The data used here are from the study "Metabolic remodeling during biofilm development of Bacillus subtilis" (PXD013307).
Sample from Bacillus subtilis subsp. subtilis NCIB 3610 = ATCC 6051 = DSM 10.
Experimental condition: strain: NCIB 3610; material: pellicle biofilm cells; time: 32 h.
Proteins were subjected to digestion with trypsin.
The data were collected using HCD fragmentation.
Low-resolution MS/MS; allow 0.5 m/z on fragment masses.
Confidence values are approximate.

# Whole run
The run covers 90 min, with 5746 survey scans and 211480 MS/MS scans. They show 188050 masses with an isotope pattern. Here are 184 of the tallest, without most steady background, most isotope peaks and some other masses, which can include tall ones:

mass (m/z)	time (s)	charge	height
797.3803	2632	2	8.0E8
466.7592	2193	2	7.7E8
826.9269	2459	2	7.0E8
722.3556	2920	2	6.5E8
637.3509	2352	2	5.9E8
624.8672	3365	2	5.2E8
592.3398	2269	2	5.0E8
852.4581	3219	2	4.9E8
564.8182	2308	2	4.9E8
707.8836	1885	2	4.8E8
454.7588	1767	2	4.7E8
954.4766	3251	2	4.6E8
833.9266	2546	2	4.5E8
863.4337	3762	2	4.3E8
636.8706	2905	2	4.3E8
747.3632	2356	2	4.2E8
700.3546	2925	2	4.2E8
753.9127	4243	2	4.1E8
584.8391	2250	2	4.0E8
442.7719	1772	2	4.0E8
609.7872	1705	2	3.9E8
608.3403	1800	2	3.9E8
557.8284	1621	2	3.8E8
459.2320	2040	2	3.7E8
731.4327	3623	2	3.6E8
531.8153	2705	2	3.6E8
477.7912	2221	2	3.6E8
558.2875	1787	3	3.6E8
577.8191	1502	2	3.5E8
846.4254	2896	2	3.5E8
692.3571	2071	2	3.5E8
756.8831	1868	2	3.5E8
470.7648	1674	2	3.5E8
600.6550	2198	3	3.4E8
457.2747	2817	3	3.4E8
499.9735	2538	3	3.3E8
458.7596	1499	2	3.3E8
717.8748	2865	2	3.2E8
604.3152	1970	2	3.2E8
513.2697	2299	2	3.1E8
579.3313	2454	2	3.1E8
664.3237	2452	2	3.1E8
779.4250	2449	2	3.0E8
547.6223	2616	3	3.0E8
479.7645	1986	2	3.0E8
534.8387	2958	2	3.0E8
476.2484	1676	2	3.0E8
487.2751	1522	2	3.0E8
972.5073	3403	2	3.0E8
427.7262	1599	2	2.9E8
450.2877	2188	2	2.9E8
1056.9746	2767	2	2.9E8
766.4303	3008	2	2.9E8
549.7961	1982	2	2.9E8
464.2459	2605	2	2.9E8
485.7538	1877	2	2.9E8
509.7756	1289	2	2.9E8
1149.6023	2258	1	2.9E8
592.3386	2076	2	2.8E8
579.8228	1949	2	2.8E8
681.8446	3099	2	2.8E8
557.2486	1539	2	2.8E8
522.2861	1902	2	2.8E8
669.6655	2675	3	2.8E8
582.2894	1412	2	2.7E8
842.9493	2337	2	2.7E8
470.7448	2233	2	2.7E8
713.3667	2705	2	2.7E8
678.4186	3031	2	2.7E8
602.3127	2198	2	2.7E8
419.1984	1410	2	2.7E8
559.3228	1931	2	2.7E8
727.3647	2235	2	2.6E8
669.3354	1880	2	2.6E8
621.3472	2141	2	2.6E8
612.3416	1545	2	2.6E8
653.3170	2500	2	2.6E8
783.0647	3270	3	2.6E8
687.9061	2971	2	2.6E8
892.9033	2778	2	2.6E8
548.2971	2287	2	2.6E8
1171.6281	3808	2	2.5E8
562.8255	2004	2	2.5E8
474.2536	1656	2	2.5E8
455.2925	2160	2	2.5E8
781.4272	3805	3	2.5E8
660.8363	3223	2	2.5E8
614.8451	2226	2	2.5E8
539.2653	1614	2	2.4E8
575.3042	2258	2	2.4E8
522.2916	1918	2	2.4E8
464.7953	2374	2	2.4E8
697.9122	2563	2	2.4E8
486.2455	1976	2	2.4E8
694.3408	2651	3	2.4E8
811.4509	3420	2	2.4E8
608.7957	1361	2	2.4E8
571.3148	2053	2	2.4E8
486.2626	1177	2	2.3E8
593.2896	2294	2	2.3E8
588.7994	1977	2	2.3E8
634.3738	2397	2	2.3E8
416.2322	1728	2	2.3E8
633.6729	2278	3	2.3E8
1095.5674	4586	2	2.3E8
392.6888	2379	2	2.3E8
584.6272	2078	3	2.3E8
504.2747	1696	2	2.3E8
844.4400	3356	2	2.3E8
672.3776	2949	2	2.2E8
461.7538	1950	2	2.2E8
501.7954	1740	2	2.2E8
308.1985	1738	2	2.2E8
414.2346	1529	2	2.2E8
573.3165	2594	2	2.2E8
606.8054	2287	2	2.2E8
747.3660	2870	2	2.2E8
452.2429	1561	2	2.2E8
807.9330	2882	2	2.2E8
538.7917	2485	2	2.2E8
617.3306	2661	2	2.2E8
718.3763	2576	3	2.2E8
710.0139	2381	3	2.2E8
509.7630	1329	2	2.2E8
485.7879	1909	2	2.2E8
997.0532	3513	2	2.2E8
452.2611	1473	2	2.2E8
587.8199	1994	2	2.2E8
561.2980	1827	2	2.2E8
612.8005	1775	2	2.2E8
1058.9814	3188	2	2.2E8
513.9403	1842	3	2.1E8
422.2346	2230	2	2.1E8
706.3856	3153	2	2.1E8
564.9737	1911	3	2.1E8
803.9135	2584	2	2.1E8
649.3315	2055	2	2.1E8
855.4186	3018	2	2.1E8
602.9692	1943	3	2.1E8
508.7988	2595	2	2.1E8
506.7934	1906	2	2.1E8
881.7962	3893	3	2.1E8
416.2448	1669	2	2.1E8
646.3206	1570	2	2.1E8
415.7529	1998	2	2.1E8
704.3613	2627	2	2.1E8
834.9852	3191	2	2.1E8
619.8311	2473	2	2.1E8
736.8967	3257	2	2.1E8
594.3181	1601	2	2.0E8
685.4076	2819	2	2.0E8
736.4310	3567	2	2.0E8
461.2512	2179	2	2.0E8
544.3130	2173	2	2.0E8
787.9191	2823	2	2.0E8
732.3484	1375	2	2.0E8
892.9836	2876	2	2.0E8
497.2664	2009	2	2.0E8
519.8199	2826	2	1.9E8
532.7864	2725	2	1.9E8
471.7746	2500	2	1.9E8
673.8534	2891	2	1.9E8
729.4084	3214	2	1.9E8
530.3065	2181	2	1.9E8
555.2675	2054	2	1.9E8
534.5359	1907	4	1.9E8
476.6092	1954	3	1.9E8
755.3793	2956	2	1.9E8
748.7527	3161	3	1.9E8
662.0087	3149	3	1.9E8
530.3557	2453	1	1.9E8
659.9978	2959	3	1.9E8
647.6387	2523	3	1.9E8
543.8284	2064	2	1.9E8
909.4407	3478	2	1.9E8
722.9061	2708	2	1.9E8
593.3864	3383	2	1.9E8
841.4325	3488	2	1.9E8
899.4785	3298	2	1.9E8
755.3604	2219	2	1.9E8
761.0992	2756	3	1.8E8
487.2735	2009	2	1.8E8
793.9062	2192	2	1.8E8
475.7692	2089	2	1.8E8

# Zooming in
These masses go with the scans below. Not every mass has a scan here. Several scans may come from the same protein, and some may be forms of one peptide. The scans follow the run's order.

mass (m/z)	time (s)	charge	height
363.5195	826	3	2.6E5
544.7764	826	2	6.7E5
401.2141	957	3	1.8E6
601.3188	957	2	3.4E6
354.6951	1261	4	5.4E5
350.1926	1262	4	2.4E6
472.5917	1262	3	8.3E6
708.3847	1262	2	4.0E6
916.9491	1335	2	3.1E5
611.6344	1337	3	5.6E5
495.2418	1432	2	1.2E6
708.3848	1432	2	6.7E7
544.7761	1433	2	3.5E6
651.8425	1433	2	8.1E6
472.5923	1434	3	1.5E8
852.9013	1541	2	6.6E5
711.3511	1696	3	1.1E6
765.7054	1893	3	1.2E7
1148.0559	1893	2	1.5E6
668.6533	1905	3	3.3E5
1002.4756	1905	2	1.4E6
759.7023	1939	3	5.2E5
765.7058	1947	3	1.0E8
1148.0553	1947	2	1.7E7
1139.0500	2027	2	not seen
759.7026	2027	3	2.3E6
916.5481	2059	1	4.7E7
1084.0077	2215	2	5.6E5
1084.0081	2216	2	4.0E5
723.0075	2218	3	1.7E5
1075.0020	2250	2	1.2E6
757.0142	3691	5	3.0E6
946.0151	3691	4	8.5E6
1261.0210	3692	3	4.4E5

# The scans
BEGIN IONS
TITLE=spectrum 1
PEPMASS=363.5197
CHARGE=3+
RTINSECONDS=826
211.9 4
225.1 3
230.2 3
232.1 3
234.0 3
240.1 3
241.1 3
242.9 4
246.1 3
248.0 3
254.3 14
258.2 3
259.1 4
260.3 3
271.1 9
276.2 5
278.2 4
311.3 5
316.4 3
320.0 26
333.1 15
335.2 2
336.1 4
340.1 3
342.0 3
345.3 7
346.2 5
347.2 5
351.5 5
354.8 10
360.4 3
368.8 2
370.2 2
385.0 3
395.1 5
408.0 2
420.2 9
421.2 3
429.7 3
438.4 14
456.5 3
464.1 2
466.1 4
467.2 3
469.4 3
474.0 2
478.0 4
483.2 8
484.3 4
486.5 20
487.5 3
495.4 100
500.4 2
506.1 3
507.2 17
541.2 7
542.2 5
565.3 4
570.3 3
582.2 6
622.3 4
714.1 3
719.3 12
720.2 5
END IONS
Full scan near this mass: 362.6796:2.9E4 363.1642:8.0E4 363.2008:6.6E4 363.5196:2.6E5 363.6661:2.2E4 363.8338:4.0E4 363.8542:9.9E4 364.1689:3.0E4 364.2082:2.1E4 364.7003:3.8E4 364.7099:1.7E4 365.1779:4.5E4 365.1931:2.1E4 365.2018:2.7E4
Proposed peptides:
1) VNRPDSSGTR 99%
Source protein: Phosphate-binding protein PstS (pstS, P46338)
Labelled peaks:
495.4	y9²⁺
507.2	y5
333.1	y3
254.3	y5²⁺
438.4	y8²⁺
719.3	y7
420.2	y4
582.2	b5
720.2	y7 M+1
276.2	y2
622.3	y6
421.2	y4 M+1
370.2	b3

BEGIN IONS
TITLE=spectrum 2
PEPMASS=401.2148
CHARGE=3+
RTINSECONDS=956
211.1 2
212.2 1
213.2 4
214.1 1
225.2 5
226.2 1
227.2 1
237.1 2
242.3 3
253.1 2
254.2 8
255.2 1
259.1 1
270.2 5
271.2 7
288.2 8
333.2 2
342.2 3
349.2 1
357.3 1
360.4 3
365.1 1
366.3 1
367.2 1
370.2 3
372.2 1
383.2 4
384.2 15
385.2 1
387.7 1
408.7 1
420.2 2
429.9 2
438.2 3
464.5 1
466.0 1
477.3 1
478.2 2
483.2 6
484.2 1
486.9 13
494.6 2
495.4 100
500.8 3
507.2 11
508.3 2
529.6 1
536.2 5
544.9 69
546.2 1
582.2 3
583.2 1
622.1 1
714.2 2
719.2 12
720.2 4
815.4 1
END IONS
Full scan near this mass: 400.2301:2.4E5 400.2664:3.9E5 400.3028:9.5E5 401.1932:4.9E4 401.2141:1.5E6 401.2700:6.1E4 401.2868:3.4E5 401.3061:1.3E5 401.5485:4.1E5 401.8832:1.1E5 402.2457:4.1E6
Relative to scan 1, the neutral mass is about 113.09 Da heavier. The peaks in common include scan 1's y4, y5, y5²⁺, y7, y8²⁺ and y9²⁺. Moved by the same mass: that scan's b3 to 483.2 (b4 here).
Proposed peptides:
1) LVNRPDSSGTR 99%
Source protein: Phosphate-binding protein PstS (pstS, P46338)
Labelled peaks:
495.4	y9²⁺
544.9	y10²⁺
719.2	y7
507.2	y5
254.2	y5²⁺
483.2	b4
213.2	b2
720.2	y7 M+1
242.3	b4²⁺
438.2	y8²⁺
420.2	y4
508.3	y5 M+1
484.2	b4 M+1

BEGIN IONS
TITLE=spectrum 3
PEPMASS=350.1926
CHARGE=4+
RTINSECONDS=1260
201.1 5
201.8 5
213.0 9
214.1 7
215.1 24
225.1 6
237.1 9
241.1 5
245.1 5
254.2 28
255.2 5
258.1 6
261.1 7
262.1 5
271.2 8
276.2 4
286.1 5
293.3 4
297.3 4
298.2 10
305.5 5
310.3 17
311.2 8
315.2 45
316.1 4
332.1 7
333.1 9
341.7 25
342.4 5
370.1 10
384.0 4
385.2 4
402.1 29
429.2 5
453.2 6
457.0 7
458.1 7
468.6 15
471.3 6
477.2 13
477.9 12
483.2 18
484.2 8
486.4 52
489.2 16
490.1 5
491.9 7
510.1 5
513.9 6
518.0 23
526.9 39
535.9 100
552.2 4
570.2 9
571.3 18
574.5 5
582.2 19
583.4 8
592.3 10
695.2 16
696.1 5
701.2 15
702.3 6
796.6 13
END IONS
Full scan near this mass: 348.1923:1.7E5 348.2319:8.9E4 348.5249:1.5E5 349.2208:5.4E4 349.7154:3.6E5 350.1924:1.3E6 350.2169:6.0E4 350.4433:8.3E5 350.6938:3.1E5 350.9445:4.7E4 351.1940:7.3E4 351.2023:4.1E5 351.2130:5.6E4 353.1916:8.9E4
Proposed peptides: unidentified

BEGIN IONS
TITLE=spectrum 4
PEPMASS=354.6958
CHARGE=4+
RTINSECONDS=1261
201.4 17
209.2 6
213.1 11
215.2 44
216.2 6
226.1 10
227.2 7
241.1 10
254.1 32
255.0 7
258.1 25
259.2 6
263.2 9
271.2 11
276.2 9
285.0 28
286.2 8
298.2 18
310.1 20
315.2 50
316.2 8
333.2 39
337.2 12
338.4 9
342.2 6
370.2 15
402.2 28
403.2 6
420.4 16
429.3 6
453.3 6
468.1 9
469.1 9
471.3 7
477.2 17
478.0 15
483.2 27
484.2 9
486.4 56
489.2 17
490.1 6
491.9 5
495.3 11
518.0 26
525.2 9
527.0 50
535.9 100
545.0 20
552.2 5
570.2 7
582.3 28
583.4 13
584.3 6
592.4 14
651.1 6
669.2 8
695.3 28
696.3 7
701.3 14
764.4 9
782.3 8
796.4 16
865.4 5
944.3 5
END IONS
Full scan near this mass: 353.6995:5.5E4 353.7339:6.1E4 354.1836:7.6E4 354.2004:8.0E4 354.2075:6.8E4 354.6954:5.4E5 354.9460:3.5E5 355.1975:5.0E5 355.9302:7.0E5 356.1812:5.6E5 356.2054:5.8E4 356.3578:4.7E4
Compared with scan 2, the neutral mass is about 214.13 Da heavier. Shared peaks include scan 2's y4, y5²⁺, y9²⁺ and y10²⁺.
Proposed peptides:
1) ITLVNRPDSSGTR 99%
Source protein: Phosphate-binding protein PstS (pstS, P46338)
Labelled peaks:
535.9	y10-H2O²⁺
486.4	y9-H2O²⁺
315.2	y3-H2O
215.2	b2
333.2	y3
254.1	y5²⁺
402.2	y4-H2O
258.1	y2-H2O
310.1	b3-H2O
545.0	y10²⁺
489.2	y5-H2O
420.4	y4
495.3	y9²⁺
276.2	y2
490.1	y5-H2O M+1

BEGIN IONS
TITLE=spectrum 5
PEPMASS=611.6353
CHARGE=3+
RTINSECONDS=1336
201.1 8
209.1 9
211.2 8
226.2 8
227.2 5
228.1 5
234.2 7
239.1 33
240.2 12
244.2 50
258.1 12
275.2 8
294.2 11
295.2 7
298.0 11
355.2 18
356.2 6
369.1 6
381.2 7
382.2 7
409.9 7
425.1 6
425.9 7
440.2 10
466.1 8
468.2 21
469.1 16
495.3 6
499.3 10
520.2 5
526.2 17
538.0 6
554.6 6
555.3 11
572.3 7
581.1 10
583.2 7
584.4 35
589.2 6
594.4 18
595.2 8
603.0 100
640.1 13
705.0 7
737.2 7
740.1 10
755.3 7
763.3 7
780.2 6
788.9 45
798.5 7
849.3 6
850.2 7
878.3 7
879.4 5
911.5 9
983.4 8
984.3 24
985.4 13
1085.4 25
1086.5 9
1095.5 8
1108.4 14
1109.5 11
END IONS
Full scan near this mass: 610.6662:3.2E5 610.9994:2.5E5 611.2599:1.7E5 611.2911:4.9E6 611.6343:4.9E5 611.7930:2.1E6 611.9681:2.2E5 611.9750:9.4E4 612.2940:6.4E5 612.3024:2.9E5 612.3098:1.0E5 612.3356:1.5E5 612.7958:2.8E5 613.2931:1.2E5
Proposed peptides:
1) GAEPAEGITEDSSNTVKK 99%
Source protein: Phosphate-binding protein PstS (pstS, P46338)
Labelled peaks:
355.2	b4
526.2	y15³⁺
1108.4	y10
640.1	y12²⁺
258.1	b3
555.3	b6
1109.5	y10 M+1
740.1	y14²⁺
275.2	y2
572.3	y5-NH3
589.2	y5

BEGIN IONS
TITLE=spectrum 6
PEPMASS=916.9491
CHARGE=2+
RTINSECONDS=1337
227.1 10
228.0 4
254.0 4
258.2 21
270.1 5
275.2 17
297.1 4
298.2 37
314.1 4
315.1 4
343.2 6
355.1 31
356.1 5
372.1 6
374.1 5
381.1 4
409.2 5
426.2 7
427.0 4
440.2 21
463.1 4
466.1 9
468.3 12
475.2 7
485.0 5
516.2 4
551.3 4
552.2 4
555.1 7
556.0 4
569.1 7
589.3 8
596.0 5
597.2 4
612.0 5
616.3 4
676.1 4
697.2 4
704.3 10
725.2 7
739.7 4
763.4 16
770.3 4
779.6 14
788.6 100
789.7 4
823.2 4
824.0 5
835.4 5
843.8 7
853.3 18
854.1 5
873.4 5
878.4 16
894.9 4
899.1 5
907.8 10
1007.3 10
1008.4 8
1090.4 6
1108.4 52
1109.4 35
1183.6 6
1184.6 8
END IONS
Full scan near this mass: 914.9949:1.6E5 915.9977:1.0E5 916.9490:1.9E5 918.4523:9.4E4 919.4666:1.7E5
The same neutral mass as scan 5, at another charge and at about the same time. Recurring here: that scan's b4, b6, y2, y5 and y10.
Proposed peptides:
1) GAEPAEGITEDSSNTVKK 99%
Source protein: Phosphate-binding protein PstS (pstS, P46338)
Labelled peaks:
788.6	y15²⁺
1108.4	y10
1109.4	y10 M+1
355.1	b4
258.2	y2-NH3 or b3
853.3	y16²⁺
275.2	y2
878.4	y8
763.4	y7
779.6	y15-H2O²⁺
907.8	prec-H2O²⁺
704.3	y13²⁺
1007.3	y9
589.3	y5
555.1	b6
426.2	b5
475.2	y4
725.2	b8
1090.4	y10-H2O
374.1	y3
697.2	a8

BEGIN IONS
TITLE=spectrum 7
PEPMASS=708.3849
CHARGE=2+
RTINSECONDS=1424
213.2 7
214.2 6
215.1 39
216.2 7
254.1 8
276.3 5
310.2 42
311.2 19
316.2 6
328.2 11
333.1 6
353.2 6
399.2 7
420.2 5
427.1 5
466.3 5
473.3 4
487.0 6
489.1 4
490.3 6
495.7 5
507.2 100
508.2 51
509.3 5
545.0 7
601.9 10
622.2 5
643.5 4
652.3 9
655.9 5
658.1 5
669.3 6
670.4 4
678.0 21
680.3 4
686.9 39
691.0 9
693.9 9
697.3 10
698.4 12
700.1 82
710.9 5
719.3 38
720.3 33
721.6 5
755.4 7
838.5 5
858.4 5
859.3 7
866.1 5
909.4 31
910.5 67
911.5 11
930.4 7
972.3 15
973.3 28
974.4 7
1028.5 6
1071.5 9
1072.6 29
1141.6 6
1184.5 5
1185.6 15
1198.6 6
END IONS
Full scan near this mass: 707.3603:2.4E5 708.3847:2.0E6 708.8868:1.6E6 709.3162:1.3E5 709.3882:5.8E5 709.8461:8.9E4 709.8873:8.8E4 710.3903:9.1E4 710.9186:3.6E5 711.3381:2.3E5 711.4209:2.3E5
The same neutral mass as scan 4, in a different charge state, but 3 min later. Shared peaks include scan 4's b2, y3 and y4.
Proposed peptides:
1) ITLVNRPDSSGTR 99%
Source protein: Phosphate-binding protein PstS (pstS, P46338)
Labelled peaks:
507.2	y5
310.2	b3-H2O
215.1	b2
719.3	y7
909.4	b8
972.3	y9-NH3
328.2	b3
697.3	b6
1071.5	y10-NH3
652.3	y12²⁺
399.2	a4
316.2	y3-NH3
333.1	y3
1184.5	y11-NH3
420.2	y4
427.1	b4
858.4	y8-NH3
622.2	y6
680.3	b6-NH3

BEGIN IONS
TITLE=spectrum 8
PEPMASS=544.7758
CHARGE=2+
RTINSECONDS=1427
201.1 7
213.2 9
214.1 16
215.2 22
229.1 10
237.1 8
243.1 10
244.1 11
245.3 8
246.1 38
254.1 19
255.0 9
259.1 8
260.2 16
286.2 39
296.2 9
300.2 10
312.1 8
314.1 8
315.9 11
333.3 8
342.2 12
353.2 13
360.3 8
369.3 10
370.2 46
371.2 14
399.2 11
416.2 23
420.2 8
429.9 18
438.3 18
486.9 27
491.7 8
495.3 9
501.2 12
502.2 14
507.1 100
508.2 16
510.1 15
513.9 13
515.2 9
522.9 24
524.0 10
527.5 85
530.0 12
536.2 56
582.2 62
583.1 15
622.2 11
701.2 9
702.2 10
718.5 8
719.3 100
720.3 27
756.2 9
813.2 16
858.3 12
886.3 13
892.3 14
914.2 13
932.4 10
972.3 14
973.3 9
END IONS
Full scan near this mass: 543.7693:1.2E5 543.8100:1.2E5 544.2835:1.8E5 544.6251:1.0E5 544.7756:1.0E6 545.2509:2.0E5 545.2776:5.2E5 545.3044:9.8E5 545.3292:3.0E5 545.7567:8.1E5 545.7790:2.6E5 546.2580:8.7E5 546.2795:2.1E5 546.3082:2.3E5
Same neutral mass as scan 1, at another charge, but 10 min later. Recurring here: that scan's y3, y4, y5, y5²⁺, y6, y7, y8²⁺ and y9²⁺.
Proposed peptides:
1) VNRPDSSGTR 99%
Source protein: Phosphate-binding protein PstS (pstS, P46338)
Labelled peaks:
719.3	y7
507.1	y5
582.2	b5
536.2	prec-H2O²⁺
370.2	b3
720.3	y7 M+1
254.1	y5²⁺
438.3	y8²⁺
813.2	b8
508.2	y5 M+1
214.1	b2
583.1	b5 M+1
371.2	b3 M+1
914.2	b9
353.2	b3-NH3
858.3	y8-NH3
342.2	a3
622.2	y6
702.2	y7-NH3
756.2	b7
495.3	y9²⁺
701.2	y7-H2O
333.3	y3
420.2	y4
360.3	y7²⁺
245.3	y5-H2O²⁺
259.1	y2-NH3

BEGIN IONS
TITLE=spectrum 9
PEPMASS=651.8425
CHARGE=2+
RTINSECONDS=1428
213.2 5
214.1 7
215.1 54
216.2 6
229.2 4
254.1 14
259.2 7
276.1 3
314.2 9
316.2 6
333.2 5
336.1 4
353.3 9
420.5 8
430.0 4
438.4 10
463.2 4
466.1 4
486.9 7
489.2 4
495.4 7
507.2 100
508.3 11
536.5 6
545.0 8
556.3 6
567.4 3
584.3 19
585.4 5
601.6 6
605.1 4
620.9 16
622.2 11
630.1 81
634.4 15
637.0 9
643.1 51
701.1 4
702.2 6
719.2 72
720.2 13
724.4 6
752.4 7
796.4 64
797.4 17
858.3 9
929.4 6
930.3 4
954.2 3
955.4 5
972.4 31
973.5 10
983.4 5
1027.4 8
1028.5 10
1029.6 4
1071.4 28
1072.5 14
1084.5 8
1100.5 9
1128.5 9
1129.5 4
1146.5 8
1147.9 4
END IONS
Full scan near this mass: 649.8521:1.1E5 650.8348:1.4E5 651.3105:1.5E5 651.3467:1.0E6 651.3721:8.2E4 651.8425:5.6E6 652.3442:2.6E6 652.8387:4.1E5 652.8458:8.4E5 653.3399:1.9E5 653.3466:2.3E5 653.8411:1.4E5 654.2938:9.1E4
Relative to scan 2, this peptide measures about 101.05 Da heavier. Shared peaks include that scan's y5, y7 and y8²⁺. Shifted by that mass: scan 2's b2 to 314.2 (b3 here), b4 to 584.3 (b5 here).
Proposed peptides:
1) TLVNRPDSSGTR 99%
Source protein: Phosphate-binding protein PstS (pstS, P46338)
Labelled peaks:
507.2	y5
719.2	y7
796.4	b7
215.1	b2
643.1	prec-H2O²⁺
972.4	y9-NH3
1071.4	y10-NH3
584.3	b5
797.4	b7 M+1
1072.5	y10-NH3 M+1
720.2	y7 M+1
508.3	y5 M+1
622.2	y6
973.5	y9-NH3 M+1
438.4	y8²⁺
314.2	b3
858.3	y8-NH3
1128.5	b11
1100.5	a11
1027.4	b10
259.2	y2-NH3
556.3	a5
316.2	y3-NH3
702.2	y7-NH3
333.2	y3
585.4	b5 M+1
1129.5	b11 M+1
489.2	y5-H2O
567.4	b5-NH3
276.1	y2

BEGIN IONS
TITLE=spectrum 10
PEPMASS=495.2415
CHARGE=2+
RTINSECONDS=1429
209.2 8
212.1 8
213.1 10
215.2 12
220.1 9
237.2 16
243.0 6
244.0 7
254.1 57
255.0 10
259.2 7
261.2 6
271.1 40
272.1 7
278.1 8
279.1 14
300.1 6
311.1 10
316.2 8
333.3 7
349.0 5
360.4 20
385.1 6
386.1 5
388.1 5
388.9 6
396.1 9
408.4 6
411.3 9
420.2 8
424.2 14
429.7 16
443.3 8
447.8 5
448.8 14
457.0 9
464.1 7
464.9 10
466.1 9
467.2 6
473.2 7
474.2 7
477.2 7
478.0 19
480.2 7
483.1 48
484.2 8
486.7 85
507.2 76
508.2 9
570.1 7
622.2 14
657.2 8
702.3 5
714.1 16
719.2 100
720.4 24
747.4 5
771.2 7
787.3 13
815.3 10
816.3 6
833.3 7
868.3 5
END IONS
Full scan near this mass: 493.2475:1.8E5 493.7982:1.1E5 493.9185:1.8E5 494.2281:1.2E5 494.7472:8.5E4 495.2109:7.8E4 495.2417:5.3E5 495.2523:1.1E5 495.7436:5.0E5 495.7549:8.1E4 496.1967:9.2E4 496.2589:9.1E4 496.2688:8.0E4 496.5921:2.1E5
Against scan 8, this peptide measures about 99.07 Da lighter. The two peak together, so the shorter may have broken off the longer in the ion source. The peaks in common include that scan's y4, y5, y6, y7 and y7²⁺. Moved by the same mass: that scan's b3 to 271.1 (b2 here), b5 to 483.1 (b4 here), b7 to 657.2 (b6 here), b8 to 714.1 (b7 here), b9 to 815.3 (b8 here).
Proposed peptides:
1) NRPDSSGTR 99%
Source protein: Phosphate-binding protein PstS (pstS, P46338)
Labelled peaks:
719.2	y7
486.7	prec-H2O²⁺
507.2	y5
254.1	b2-NH3 or y5²⁺
483.1	b4
271.1	b2
720.4	y7 M+1
360.4	y7²⁺
714.1	b7
622.2	y6
787.3	a8
815.3	b8
508.2	y5 M+1
316.2	y3-NH3
484.2	b4 M+1
657.2	b6
420.2	y4
243.0	a2
816.3	b8 M+1
702.3	y7-NH3

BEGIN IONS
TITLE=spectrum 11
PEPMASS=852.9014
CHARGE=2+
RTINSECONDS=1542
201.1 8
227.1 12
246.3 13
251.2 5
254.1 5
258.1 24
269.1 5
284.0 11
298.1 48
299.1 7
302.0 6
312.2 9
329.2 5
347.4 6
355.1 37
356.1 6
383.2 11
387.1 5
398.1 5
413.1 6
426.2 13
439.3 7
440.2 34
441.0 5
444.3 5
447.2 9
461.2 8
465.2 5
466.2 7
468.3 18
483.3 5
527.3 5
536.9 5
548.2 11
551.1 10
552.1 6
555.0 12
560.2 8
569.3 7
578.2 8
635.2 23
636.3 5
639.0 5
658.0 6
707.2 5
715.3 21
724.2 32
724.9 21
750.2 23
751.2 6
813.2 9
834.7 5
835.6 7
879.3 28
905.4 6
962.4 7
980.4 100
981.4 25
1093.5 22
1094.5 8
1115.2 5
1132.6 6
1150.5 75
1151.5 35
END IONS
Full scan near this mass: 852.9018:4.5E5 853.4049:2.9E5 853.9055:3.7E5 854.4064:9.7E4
Compared with scan 6, the neutral mass is about 128.10 Da lighter. Recurring here: scan 6's b4, b5 and b6. Shifted by that mass: scan 6's y5 to 461.2 (y4 here), y7 to 635.2 (y6 here), y8 to 750.2 (y7 here), y9 to 879.3 (y8 here), y10 to 980.4 (y9 here).
Proposed peptides:
1) GAEPAEGITEDSSNTVK 99%
Source protein: Phosphate-binding protein PstS (pstS, P46338)
Labelled peaks:
980.4	y9
1150.5	y11
355.1	b4
1151.5	y11 M+1
440.2	y8²⁺
724.2	y14²⁺
879.3	y8
981.4	y9 M+1
258.1	b3
635.2	y6
750.2	y7
1093.5	y10
715.3	y14-H2O²⁺
426.2	b5
555.0	b6
548.2	y5
461.2	y4
1094.5	y10 M+1
962.4	y9-H2O
751.2	y7 M+1
1132.6	y11-H2O
356.1	b4 M+1
707.2	b8-H2O
398.1	a5
636.3	y6 M+1
329.2	y3-H2O
527.3	a6

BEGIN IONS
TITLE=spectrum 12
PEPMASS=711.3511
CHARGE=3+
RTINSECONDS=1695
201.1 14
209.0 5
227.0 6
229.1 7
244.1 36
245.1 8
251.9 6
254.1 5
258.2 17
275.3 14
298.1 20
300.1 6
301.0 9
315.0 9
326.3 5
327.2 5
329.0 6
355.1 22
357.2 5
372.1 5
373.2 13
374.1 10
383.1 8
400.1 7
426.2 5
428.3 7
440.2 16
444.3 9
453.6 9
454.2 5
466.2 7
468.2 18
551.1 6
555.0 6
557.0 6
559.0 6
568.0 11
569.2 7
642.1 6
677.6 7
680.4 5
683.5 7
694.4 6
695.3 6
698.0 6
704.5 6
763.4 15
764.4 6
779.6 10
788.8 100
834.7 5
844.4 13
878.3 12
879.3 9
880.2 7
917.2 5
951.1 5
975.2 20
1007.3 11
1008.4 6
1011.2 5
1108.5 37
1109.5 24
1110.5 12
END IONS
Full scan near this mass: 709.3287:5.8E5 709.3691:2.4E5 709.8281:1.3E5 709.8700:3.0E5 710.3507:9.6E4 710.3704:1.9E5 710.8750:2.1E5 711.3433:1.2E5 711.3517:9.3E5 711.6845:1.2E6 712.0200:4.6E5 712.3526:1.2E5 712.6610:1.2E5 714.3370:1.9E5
Against scan 5, this peptide measures about 299.15 Da heavier. Shared peaks include that scan's y2 and y10. Shifted by that mass: that scan's b3 to 557.0 (b6 here).
Proposed peptides:
1) ALDGAEPAEGITEDSSNTVKK 99%
Source protein: Phosphate-binding protein PstS (pstS, P46338)
Labelled peaks:
788.8	y15²⁺
1108.5	y10
1109.5	y10 M+1
258.2	y2-NH3
763.4	y7
275.3	y2
878.3	y8
1007.3	y9
428.3	b5
300.1	b3
1008.4	y9 M+1
764.4	y7 M+1
704.5	y13²⁺
557.0	b6

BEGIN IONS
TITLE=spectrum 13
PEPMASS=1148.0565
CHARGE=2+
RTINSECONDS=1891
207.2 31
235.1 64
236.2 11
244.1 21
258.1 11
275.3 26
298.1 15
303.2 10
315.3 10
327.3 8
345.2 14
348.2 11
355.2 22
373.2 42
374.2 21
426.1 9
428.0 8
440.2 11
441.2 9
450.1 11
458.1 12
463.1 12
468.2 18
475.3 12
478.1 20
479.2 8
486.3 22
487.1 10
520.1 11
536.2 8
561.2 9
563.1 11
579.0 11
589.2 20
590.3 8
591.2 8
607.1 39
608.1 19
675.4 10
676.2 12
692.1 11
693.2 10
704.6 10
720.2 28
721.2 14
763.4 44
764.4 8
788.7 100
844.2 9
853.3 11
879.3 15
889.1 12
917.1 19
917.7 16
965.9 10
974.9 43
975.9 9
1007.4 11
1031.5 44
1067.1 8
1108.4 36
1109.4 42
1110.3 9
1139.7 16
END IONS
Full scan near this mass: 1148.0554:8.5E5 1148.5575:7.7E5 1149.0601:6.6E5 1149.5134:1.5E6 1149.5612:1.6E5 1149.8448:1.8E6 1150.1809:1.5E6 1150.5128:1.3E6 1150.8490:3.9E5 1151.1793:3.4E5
Relative to scan 12, the neutral mass is about 163.07 Da heavier. Shared peaks include that scan's y2, y7, y9, y10 and y15²⁺. Shifted by that mass: that scan's b3 to 463.1 (b4 here), b5 to 591.2 (b6 here), b6 to 720.2 (b7 here).
Proposed peptides:
1) YALDGAEPAEGITEDSSNTVKK 99%
Source protein: Phosphate-binding protein PstS (pstS, P46338)
Labelled peaks:
788.7	y15²⁺
235.1	b2
763.4	y7
974.9	y19²⁺
1108.4	y10
207.2	a2
720.2	b7
275.3	y2
589.2	y5
917.1	y18²⁺
721.2	b7 M+1
475.3	y4
676.2	y6
463.1	b4
348.2	b3
258.1	y2-NH3
520.1	b5
563.1	a6
1007.4	y9
591.2	b6
764.4	y7 M+1
590.3	y5 M+1

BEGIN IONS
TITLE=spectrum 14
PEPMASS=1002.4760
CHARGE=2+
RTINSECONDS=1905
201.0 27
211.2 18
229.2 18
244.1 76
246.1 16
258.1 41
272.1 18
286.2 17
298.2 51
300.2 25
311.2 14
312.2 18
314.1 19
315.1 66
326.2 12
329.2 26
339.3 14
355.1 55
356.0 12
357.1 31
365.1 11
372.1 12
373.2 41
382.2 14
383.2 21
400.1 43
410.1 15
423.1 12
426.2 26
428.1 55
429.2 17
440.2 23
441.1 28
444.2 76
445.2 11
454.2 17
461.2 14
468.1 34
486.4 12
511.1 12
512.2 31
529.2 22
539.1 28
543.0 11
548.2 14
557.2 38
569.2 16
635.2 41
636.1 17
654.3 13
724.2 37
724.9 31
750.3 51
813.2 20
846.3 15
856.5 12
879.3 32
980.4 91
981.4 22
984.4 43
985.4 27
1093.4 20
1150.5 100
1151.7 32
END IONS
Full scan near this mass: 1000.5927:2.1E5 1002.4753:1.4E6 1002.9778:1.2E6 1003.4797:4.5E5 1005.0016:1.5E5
Against scan 12, this peptide measures about 128.09 Da lighter. Shared peaks include that scan's b3, b5 and b6. Shifted by that mass, divided by the ion's charge: scan 12's y7 to 635.2 (y6 here), y8 to 750.3 (y7 here), y9 to 879.3 (y8 here), y10 to 980.4 (y9 here), y15²⁺ to 724.2 (y14²⁺ here).
Proposed peptides:
1) ALDGAEPAEGITEDSSNTVK 99%
Source protein: Phosphate-binding protein PstS (pstS, P46338)
Labelled peaks:
1150.5	y11
980.4	y9
428.1	b5
750.3	y7
400.1	a5
635.2	y6
557.2	b6
724.2	y14²⁺
1151.7	y11 M+1
879.3	y8
357.1	b4
539.1	b6-H2O
329.2	y3-H2O or a4
300.2	b3
529.2	a6
981.4	y9 M+1
1093.4	y10
272.1	a3
636.1	y6 M+1
429.2	b5 M+1
246.1	y2
410.1	b5-H2O
461.2	y4
548.2	y5
654.3	b7

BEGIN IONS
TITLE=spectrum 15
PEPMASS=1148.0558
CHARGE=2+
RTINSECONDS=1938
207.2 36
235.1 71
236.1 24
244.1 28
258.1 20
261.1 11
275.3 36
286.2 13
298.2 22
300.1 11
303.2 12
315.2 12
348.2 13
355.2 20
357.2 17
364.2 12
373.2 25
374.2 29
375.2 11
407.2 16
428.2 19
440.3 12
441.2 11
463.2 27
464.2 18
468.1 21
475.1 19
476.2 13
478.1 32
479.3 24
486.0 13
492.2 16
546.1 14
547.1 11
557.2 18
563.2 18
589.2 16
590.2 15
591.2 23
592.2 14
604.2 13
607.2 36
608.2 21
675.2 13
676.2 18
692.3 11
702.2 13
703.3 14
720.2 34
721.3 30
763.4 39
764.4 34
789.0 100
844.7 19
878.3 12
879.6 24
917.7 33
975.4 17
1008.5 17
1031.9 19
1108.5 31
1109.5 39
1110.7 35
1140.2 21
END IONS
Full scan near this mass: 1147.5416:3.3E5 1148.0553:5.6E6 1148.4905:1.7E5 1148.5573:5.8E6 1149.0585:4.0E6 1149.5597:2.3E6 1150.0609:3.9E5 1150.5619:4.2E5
Same precursor as scan 13. Recurring here: scan 13's b4, b6, b7, y2, y5, y6, y7 and y10.
Proposed peptides:
1) YALDGAEPAEGITEDSSNTVKK 99%
Source protein: Phosphate-binding protein PstS (pstS, P46338)
Labelled peaks:
235.1	b2
763.4	y7
207.2	a2
275.3	y2
720.2	b7
1108.5	y10
374.2	y3
463.2	b4
591.2	b6
258.1	y2-NH3
563.2	a6
676.2	y6
357.2	y3-NH3
589.2	y5
492.2	a5
702.2	b7-H2O
348.2	b3
878.3	y8
692.3	a7

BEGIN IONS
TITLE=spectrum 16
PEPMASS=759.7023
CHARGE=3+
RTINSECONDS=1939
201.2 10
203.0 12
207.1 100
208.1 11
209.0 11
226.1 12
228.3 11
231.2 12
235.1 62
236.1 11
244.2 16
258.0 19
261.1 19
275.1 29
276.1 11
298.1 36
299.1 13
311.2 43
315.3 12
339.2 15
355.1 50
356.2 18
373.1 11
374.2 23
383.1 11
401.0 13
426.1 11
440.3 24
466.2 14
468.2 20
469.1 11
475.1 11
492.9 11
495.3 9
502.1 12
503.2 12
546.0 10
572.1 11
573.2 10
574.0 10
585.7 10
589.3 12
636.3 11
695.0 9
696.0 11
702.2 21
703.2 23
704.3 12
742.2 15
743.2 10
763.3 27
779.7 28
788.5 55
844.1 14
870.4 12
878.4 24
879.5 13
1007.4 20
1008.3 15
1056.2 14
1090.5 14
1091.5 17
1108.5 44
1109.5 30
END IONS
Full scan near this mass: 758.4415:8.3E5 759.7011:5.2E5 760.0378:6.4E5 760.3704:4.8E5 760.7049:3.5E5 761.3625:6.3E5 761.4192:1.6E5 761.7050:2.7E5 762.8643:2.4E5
Against scan 15, this peptide measures about 18.01 Da lighter. The peaks in common include scan 15's b2, y2, y3, y5, y7, y8 and y10. Moved by the same mass: scan 15's b7 to 702.2.
Proposed peptides:
1) YALDGAE[Dehydrated]PAEGITEDSSNTVKK 70%
2) YALDGAEPAEGIT[Dehydrated]EDSSNTVKK 5%
3) YALD[Dehydrated]GAEPAEGITEDSSNTVKK 5%
4) YALDGAEPAE[Dehydrated]GITEDSSNTVKK 5%
Source protein: Phosphate-binding protein PstS (pstS, P46338)
Labelled peaks, assuming the first:
207.1	a2
235.1	b2
788.5	y15²⁺
1108.5	y10
1109.5	y10 M+1
275.1	y2
763.3	y7
878.4	y8
374.2	y3
702.2	b7
1007.4	y9
1091.5	y10-NH3
1008.3	y9 M+1
1090.5	y10-H2O
844.1	y16²⁺
589.3	y5
502.1	b5-H2O
870.4	b9 or y17-H2O²⁺
475.1	y4
585.7	b12²⁺

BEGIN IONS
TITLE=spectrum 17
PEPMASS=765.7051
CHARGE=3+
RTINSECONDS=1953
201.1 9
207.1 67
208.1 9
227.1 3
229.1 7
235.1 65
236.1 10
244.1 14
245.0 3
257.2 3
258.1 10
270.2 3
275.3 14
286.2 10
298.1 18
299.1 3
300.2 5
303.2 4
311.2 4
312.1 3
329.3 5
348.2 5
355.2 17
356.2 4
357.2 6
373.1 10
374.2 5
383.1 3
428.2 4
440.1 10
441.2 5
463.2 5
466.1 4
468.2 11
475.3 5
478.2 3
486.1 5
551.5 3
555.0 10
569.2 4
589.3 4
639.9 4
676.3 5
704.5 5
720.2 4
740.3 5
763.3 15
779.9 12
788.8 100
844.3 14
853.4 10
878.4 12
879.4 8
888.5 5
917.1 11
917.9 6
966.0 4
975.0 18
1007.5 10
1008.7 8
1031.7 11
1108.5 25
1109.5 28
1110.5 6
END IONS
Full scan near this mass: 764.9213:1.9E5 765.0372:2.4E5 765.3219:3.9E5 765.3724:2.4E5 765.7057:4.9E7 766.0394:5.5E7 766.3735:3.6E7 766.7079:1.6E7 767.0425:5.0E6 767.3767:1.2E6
The same neutral mass as scan 15, at another charge and at about the same time. Shared peaks include that scan's b4, b7, y2, y5, y6, y7, y8 and y10.
Proposed peptides:
1) YALDGAEPAEGITEDSSNTVKK 99%
Source protein: Phosphate-binding protein PstS (pstS, P46338)
Labelled peaks:
788.8	y15²⁺
207.1	a2
235.1	b2
1108.5	y10
763.3	y7
275.3	y2
878.4	y8
917.1	y18²⁺
1007.5	y9
258.1	y2-NH3
853.4	y16²⁺
357.2	y3-NH3
463.2	b4
475.3	y4
348.2	b3
676.3	y6
704.5	y13²⁺
639.9	y12²⁺
720.2	b7
589.3	y5
257.2	y2-H2O

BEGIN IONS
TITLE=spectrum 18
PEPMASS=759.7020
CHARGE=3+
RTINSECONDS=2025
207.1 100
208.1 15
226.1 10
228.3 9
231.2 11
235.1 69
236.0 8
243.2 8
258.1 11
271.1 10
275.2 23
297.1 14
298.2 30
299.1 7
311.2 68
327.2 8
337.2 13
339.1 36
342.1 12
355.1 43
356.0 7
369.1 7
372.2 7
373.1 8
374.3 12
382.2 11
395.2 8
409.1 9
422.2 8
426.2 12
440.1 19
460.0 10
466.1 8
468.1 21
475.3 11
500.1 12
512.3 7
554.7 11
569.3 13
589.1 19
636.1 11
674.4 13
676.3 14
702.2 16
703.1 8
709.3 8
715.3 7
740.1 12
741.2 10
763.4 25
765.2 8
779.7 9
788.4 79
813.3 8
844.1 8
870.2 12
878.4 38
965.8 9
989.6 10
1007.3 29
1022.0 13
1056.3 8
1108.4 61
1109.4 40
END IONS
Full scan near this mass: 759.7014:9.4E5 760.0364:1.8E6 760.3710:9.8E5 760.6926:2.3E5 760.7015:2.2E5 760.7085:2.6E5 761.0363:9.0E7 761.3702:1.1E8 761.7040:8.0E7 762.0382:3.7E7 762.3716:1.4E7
Relative to scan 17, this peptide measures about 18.01 Da lighter. The peaks in common include scan 17's y4, y5, y6, y7, y8, y9, y10 and y15²⁺. Shifted by that mass, divided by the ion's charge: scan 17's b7 to 702.2, y16²⁺ to 844.1.
Proposed peptides:
1) YALDGAE[Dehydrated]PAEGITEDSSNTVKK 55%
2) YALD[Dehydrated]GAEPAEGITEDSSNTVKK 30%
Source protein: Phosphate-binding protein PstS (pstS, P46338)
Labelled peaks, assuming the first:
207.1	a2
788.4	y15²⁺
235.1	b2
1108.4	y10
1109.4	y10 M+1
878.4	y8
339.1	y6²⁺
1007.3	y9
763.4	y7
275.2	y2
589.1	y5
702.2	b7
676.3	y6
1022.0	y20²⁺
374.3	y3
740.1	y14²⁺
870.2	b9
475.3	y4
382.2	y7²⁺
636.1	b13²⁺
554.7	y10²⁺
258.1	y2-NH3
965.8	y19²⁺
1056.3	b11
703.1	b7 M+1
844.1	y16²⁺

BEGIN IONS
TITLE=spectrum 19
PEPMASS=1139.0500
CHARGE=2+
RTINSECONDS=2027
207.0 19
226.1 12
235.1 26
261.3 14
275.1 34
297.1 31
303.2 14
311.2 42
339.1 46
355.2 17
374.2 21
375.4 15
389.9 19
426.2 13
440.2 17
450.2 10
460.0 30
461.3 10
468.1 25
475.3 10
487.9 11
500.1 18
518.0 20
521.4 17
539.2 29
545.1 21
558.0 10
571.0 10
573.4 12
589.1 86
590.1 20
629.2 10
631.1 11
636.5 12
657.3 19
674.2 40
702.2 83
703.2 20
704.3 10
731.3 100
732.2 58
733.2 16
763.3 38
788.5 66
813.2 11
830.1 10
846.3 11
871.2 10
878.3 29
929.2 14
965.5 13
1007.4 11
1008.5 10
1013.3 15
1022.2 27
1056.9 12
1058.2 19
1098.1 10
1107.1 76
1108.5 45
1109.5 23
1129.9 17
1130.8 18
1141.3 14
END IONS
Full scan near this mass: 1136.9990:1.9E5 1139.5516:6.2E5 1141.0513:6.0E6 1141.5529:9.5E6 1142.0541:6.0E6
Compared with scan 17, this peptide measures about 18.01 Da lighter. Recurring here: scan 17's y2, y4, y5, y7, y8, y9, y10 and y15²⁺. Shifted by that mass: scan 17's b7 to 702.2.
Proposed peptides:
1) YALD[Dehydrated]GAEPAEGITEDSSNTVKK 60%
2) YALDGAE[Dehydrated]PAEGITEDSSNTVKK 25%
Source protein: Phosphate-binding protein PstS (pstS, P46338)
Labelled peaks, assuming the first:
589.1	y5
702.2	b7
788.5	y15²⁺
1108.5	y10
674.2	a7
763.3	y7
275.1	y2
878.3	y8
235.1	b2
1109.5	y10 M+1
545.1	a6
374.2	y3
590.1	y5 M+1
703.2	b7 M+1
207.0	a2
1129.9	prec-H2O²⁺
965.5	y19²⁺
1007.4	y9
475.3	y4

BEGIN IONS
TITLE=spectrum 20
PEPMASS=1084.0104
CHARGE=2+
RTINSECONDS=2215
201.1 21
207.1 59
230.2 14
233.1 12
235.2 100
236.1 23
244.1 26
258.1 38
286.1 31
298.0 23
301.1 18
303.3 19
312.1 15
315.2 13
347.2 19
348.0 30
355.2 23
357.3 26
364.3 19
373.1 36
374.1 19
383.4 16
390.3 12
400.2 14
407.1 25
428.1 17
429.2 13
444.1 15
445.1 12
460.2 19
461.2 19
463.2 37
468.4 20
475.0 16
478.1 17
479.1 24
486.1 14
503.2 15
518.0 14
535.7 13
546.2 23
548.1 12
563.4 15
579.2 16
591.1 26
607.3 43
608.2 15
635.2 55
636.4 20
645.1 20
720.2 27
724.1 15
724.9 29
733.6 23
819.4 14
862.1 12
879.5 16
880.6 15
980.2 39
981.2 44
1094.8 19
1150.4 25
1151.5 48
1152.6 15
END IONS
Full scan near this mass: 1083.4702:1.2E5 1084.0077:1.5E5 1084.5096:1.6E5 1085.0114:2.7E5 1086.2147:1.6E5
Compared with scan 17, the neutral mass is about 128.09 Da lighter. Shared peaks include scan 17's b2, b3, b4 and b7. Shifted by that mass: that scan's y4 to 347.2 (y3 here), y5 to 461.2 (y4 here), y6 to 548.1 (y5 here), y7 to 635.2 (y6 here), y10 to 980.2 (y9 here).
Proposed peptides:
1) YALDGAEPAEGITEDSSNTVK 99%
Source protein: Phosphate-binding protein PstS (pstS, P46338)
Labelled peaks:
235.2	b2
207.1	a2
635.2	y6
980.2	y9
463.2	b4
348.0	b3
720.2	b7
591.1	b6
1150.4	y11
636.4	y6 M+1
461.2	y4
347.2	y3
444.1	y4-NH3
548.1	y5

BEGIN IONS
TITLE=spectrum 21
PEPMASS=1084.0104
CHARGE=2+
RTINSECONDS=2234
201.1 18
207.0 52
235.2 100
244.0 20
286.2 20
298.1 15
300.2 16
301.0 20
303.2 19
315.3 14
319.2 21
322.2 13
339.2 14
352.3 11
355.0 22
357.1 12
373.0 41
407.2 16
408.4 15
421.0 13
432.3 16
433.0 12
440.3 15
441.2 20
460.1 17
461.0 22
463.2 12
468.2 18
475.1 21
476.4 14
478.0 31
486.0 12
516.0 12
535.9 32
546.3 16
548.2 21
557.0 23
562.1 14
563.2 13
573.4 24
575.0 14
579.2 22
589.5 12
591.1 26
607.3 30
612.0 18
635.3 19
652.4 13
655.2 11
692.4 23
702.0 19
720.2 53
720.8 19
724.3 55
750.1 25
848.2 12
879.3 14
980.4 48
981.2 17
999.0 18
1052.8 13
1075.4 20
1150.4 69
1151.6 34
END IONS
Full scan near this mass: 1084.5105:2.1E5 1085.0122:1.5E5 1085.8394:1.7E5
The same precursor as scan 20 and at about the same time. Shared peaks include scan 20's b4, b6, b7, y4, y5, y6, y9 and y11.
Proposed peptides:
1) YALDGAEPAEGITEDSSNTVK 99%
Source protein: Phosphate-binding protein PstS (pstS, P46338)
Labelled peaks:
235.2	b2
1150.4	y11
724.3	y14²⁺
720.2	b7
207.0	a2
980.4	y9
591.1	b6
750.1	y7
461.0	y4
548.2	y5
635.3	y6
981.2	y9 M+1
879.3	y8
463.2	b4

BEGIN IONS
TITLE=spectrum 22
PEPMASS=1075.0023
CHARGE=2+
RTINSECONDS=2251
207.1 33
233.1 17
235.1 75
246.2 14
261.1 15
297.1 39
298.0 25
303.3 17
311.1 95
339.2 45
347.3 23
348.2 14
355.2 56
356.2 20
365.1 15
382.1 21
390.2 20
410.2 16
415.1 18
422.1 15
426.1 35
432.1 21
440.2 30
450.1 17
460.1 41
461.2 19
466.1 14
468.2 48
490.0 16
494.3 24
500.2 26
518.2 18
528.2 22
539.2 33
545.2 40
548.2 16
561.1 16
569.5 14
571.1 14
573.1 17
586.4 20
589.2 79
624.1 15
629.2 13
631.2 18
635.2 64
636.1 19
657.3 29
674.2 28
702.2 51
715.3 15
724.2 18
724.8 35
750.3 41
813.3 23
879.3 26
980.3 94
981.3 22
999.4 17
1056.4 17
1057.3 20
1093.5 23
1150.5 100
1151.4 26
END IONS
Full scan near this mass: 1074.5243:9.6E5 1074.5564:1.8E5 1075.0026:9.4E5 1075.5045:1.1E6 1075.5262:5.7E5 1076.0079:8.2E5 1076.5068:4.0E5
Against scan 20, the neutral mass is about 18.02 Da lighter. The peaks in common include scan 20's b2, y3, y4, y5, y6, y9 and y11. Shifted by that mass: scan 20's b6 to 573.1, b7 to 702.2.
Proposed peptides:
1) YALD[Dehydrated]GAEPAEGITEDSSNTVK 55%
2) YALDGAE[Dehydrated]PAEGITEDSSNTVK 20%
3) YALDGAEPAE[Dehydrated]GITEDSSNTVK 10%
Source protein: Phosphate-binding protein PstS (pstS, P46338)
Labelled peaks, assuming the first:
1150.5	y11
980.3	y9
235.1	b2
635.2	y6
702.2	b7
750.3	y7
545.2	a6
724.8	y14²⁺
207.1	a2
674.2	a7
879.3	y8
347.3	y3
1093.5	y10
981.3	y9 M+1
461.2	y4
636.1	y6 M+1
573.1	b6
1056.4	b11
999.4	b10
548.2	y5
246.2	y2

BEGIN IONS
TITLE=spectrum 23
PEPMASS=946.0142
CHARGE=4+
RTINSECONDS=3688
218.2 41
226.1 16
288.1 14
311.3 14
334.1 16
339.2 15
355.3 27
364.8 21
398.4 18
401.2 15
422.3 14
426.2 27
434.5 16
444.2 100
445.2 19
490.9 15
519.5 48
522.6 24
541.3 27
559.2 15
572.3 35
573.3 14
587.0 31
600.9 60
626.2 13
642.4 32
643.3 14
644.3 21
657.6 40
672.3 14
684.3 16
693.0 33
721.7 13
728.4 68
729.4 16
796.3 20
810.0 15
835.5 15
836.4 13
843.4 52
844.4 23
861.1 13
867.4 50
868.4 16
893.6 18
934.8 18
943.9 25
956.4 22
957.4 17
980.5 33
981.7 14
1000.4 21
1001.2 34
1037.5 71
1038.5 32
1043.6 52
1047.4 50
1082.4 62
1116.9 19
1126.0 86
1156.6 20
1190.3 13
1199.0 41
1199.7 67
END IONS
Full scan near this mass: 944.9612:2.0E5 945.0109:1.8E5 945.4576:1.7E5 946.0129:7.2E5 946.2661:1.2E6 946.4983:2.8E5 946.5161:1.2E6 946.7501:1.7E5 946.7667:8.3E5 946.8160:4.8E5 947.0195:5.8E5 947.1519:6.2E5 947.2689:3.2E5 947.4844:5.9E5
Proposed peptides:
1) KIIADTPGAIGYLAFSYLTDDKVTALSIDGVKPEAK 99%
Source protein: Phosphate-binding protein PstS (pstS, P46338)
Labelled peaks:
444.2	y4
1126.0	y21²⁺
1037.5	b11 or b30³⁺
728.4	y7
1082.4	y20²⁺
600.9	b12²⁺
843.4	y8
1043.6	y10
867.4	b9
519.5	b11²⁺
218.2	y2
1199.0	y22²⁺
657.6	b13²⁺
572.3	y5
980.5	b10
693.0	b14²⁺
642.4	b6
541.3	b5
355.3	b3
426.2	b4 or y4-H2O
943.9	y18²⁺
844.4	y8 M+1
1000.4	y19²⁺
364.8	y7²⁺
1156.6	y11
796.3	b8
445.2	y4 M+1
893.6	y17²⁺
868.4	b9 M+1
729.4	y7 M+1
810.0	b16²⁺
490.9	b10²⁺
422.3	y8²⁺
573.3	y5 M+1
643.3	b6 M+1
1190.3	y22-H2O²⁺
721.7	y20³⁺

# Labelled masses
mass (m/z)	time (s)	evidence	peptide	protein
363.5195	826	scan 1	VNRPDSSGTR	pstS
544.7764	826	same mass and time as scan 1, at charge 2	VNRPDSSGTR	pstS
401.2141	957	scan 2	LVNRPDSSGTR	pstS
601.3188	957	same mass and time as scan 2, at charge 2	LVNRPDSSGTR	pstS
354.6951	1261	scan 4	ITLVNRPDSSGTR	pstS
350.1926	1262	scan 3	unassigned	-
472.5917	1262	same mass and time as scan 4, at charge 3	ITLVNRPDSSGTR	pstS
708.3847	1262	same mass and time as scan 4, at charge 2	ITLVNRPDSSGTR	pstS
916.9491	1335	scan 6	GAEPAEGITEDSSNTVKK	pstS
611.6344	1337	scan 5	GAEPAEGITEDSSNTVKK	pstS
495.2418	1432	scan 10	NRPDSSGTR	pstS
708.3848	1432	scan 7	ITLVNRPDSSGTR	pstS
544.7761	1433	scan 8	VNRPDSSGTR	pstS
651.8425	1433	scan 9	TLVNRPDSSGTR	pstS
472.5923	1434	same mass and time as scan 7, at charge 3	ITLVNRPDSSGTR	pstS
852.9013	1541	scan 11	GAEPAEGITEDSSNTVK	pstS
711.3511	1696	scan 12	ALDGAEPAEGITEDSSNTVKK	pstS
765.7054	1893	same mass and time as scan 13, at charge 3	YALDGAEPAEGITEDSSNTVKK	pstS
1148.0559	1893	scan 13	YALDGAEPAEGITEDSSNTVKK	pstS
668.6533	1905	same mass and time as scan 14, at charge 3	ALDGAEPAEGITEDSSNTVK	pstS
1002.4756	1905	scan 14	ALDGAEPAEGITEDSSNTVK	pstS
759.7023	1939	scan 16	YALDGAE[Dehydrated]PAEGITEDSSNTVKK (site uncertain)	pstS
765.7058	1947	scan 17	YALDGAEPAEGITEDSSNTVKK	pstS
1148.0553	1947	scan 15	YALDGAEPAEGITEDSSNTVKK	pstS
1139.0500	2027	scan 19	YALD[Dehydrated]GAEPAEGITEDSSNTVKK (site uncertain)	pstS
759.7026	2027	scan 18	YALDGAE[Dehydrated]PAEGITEDSSNTVKK (site uncertain)	pstS
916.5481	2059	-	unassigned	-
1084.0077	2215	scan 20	YALDGAEPAEGITEDSSNTVK	pstS
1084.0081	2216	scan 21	YALDGAEPAEGITEDSSNTVK	pstS
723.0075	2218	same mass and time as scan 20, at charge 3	YALDGAEPAEGITEDSSNTVK	pstS
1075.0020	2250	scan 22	YALD[Dehydrated]GAEPAEGITEDSSNTVK (site uncertain)	pstS
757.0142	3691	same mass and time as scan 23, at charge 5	KIIADTPGAIGYLAFSYLTDDKVTALSIDGVKPEAK	pstS
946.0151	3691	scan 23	KIIADTPGAIGYLAFSYLTDDKVTALSIDGVKPEAK	pstS
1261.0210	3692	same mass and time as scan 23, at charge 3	KIIADTPGAIGYLAFSYLTDDKVTALSIDGVKPEAK	pstS

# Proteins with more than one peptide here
- Scans 1, 2, 4, 5, 6, 7, 8, 9, 10, 11, 12, 13, 14, 15, 16, 17, 18, 19, 20, 21, 22 and 23: 12 peptides of Phosphate-binding protein PstS (pstS, P46338). These scans cover residues 162-174 and 180-236 of its 300 residues.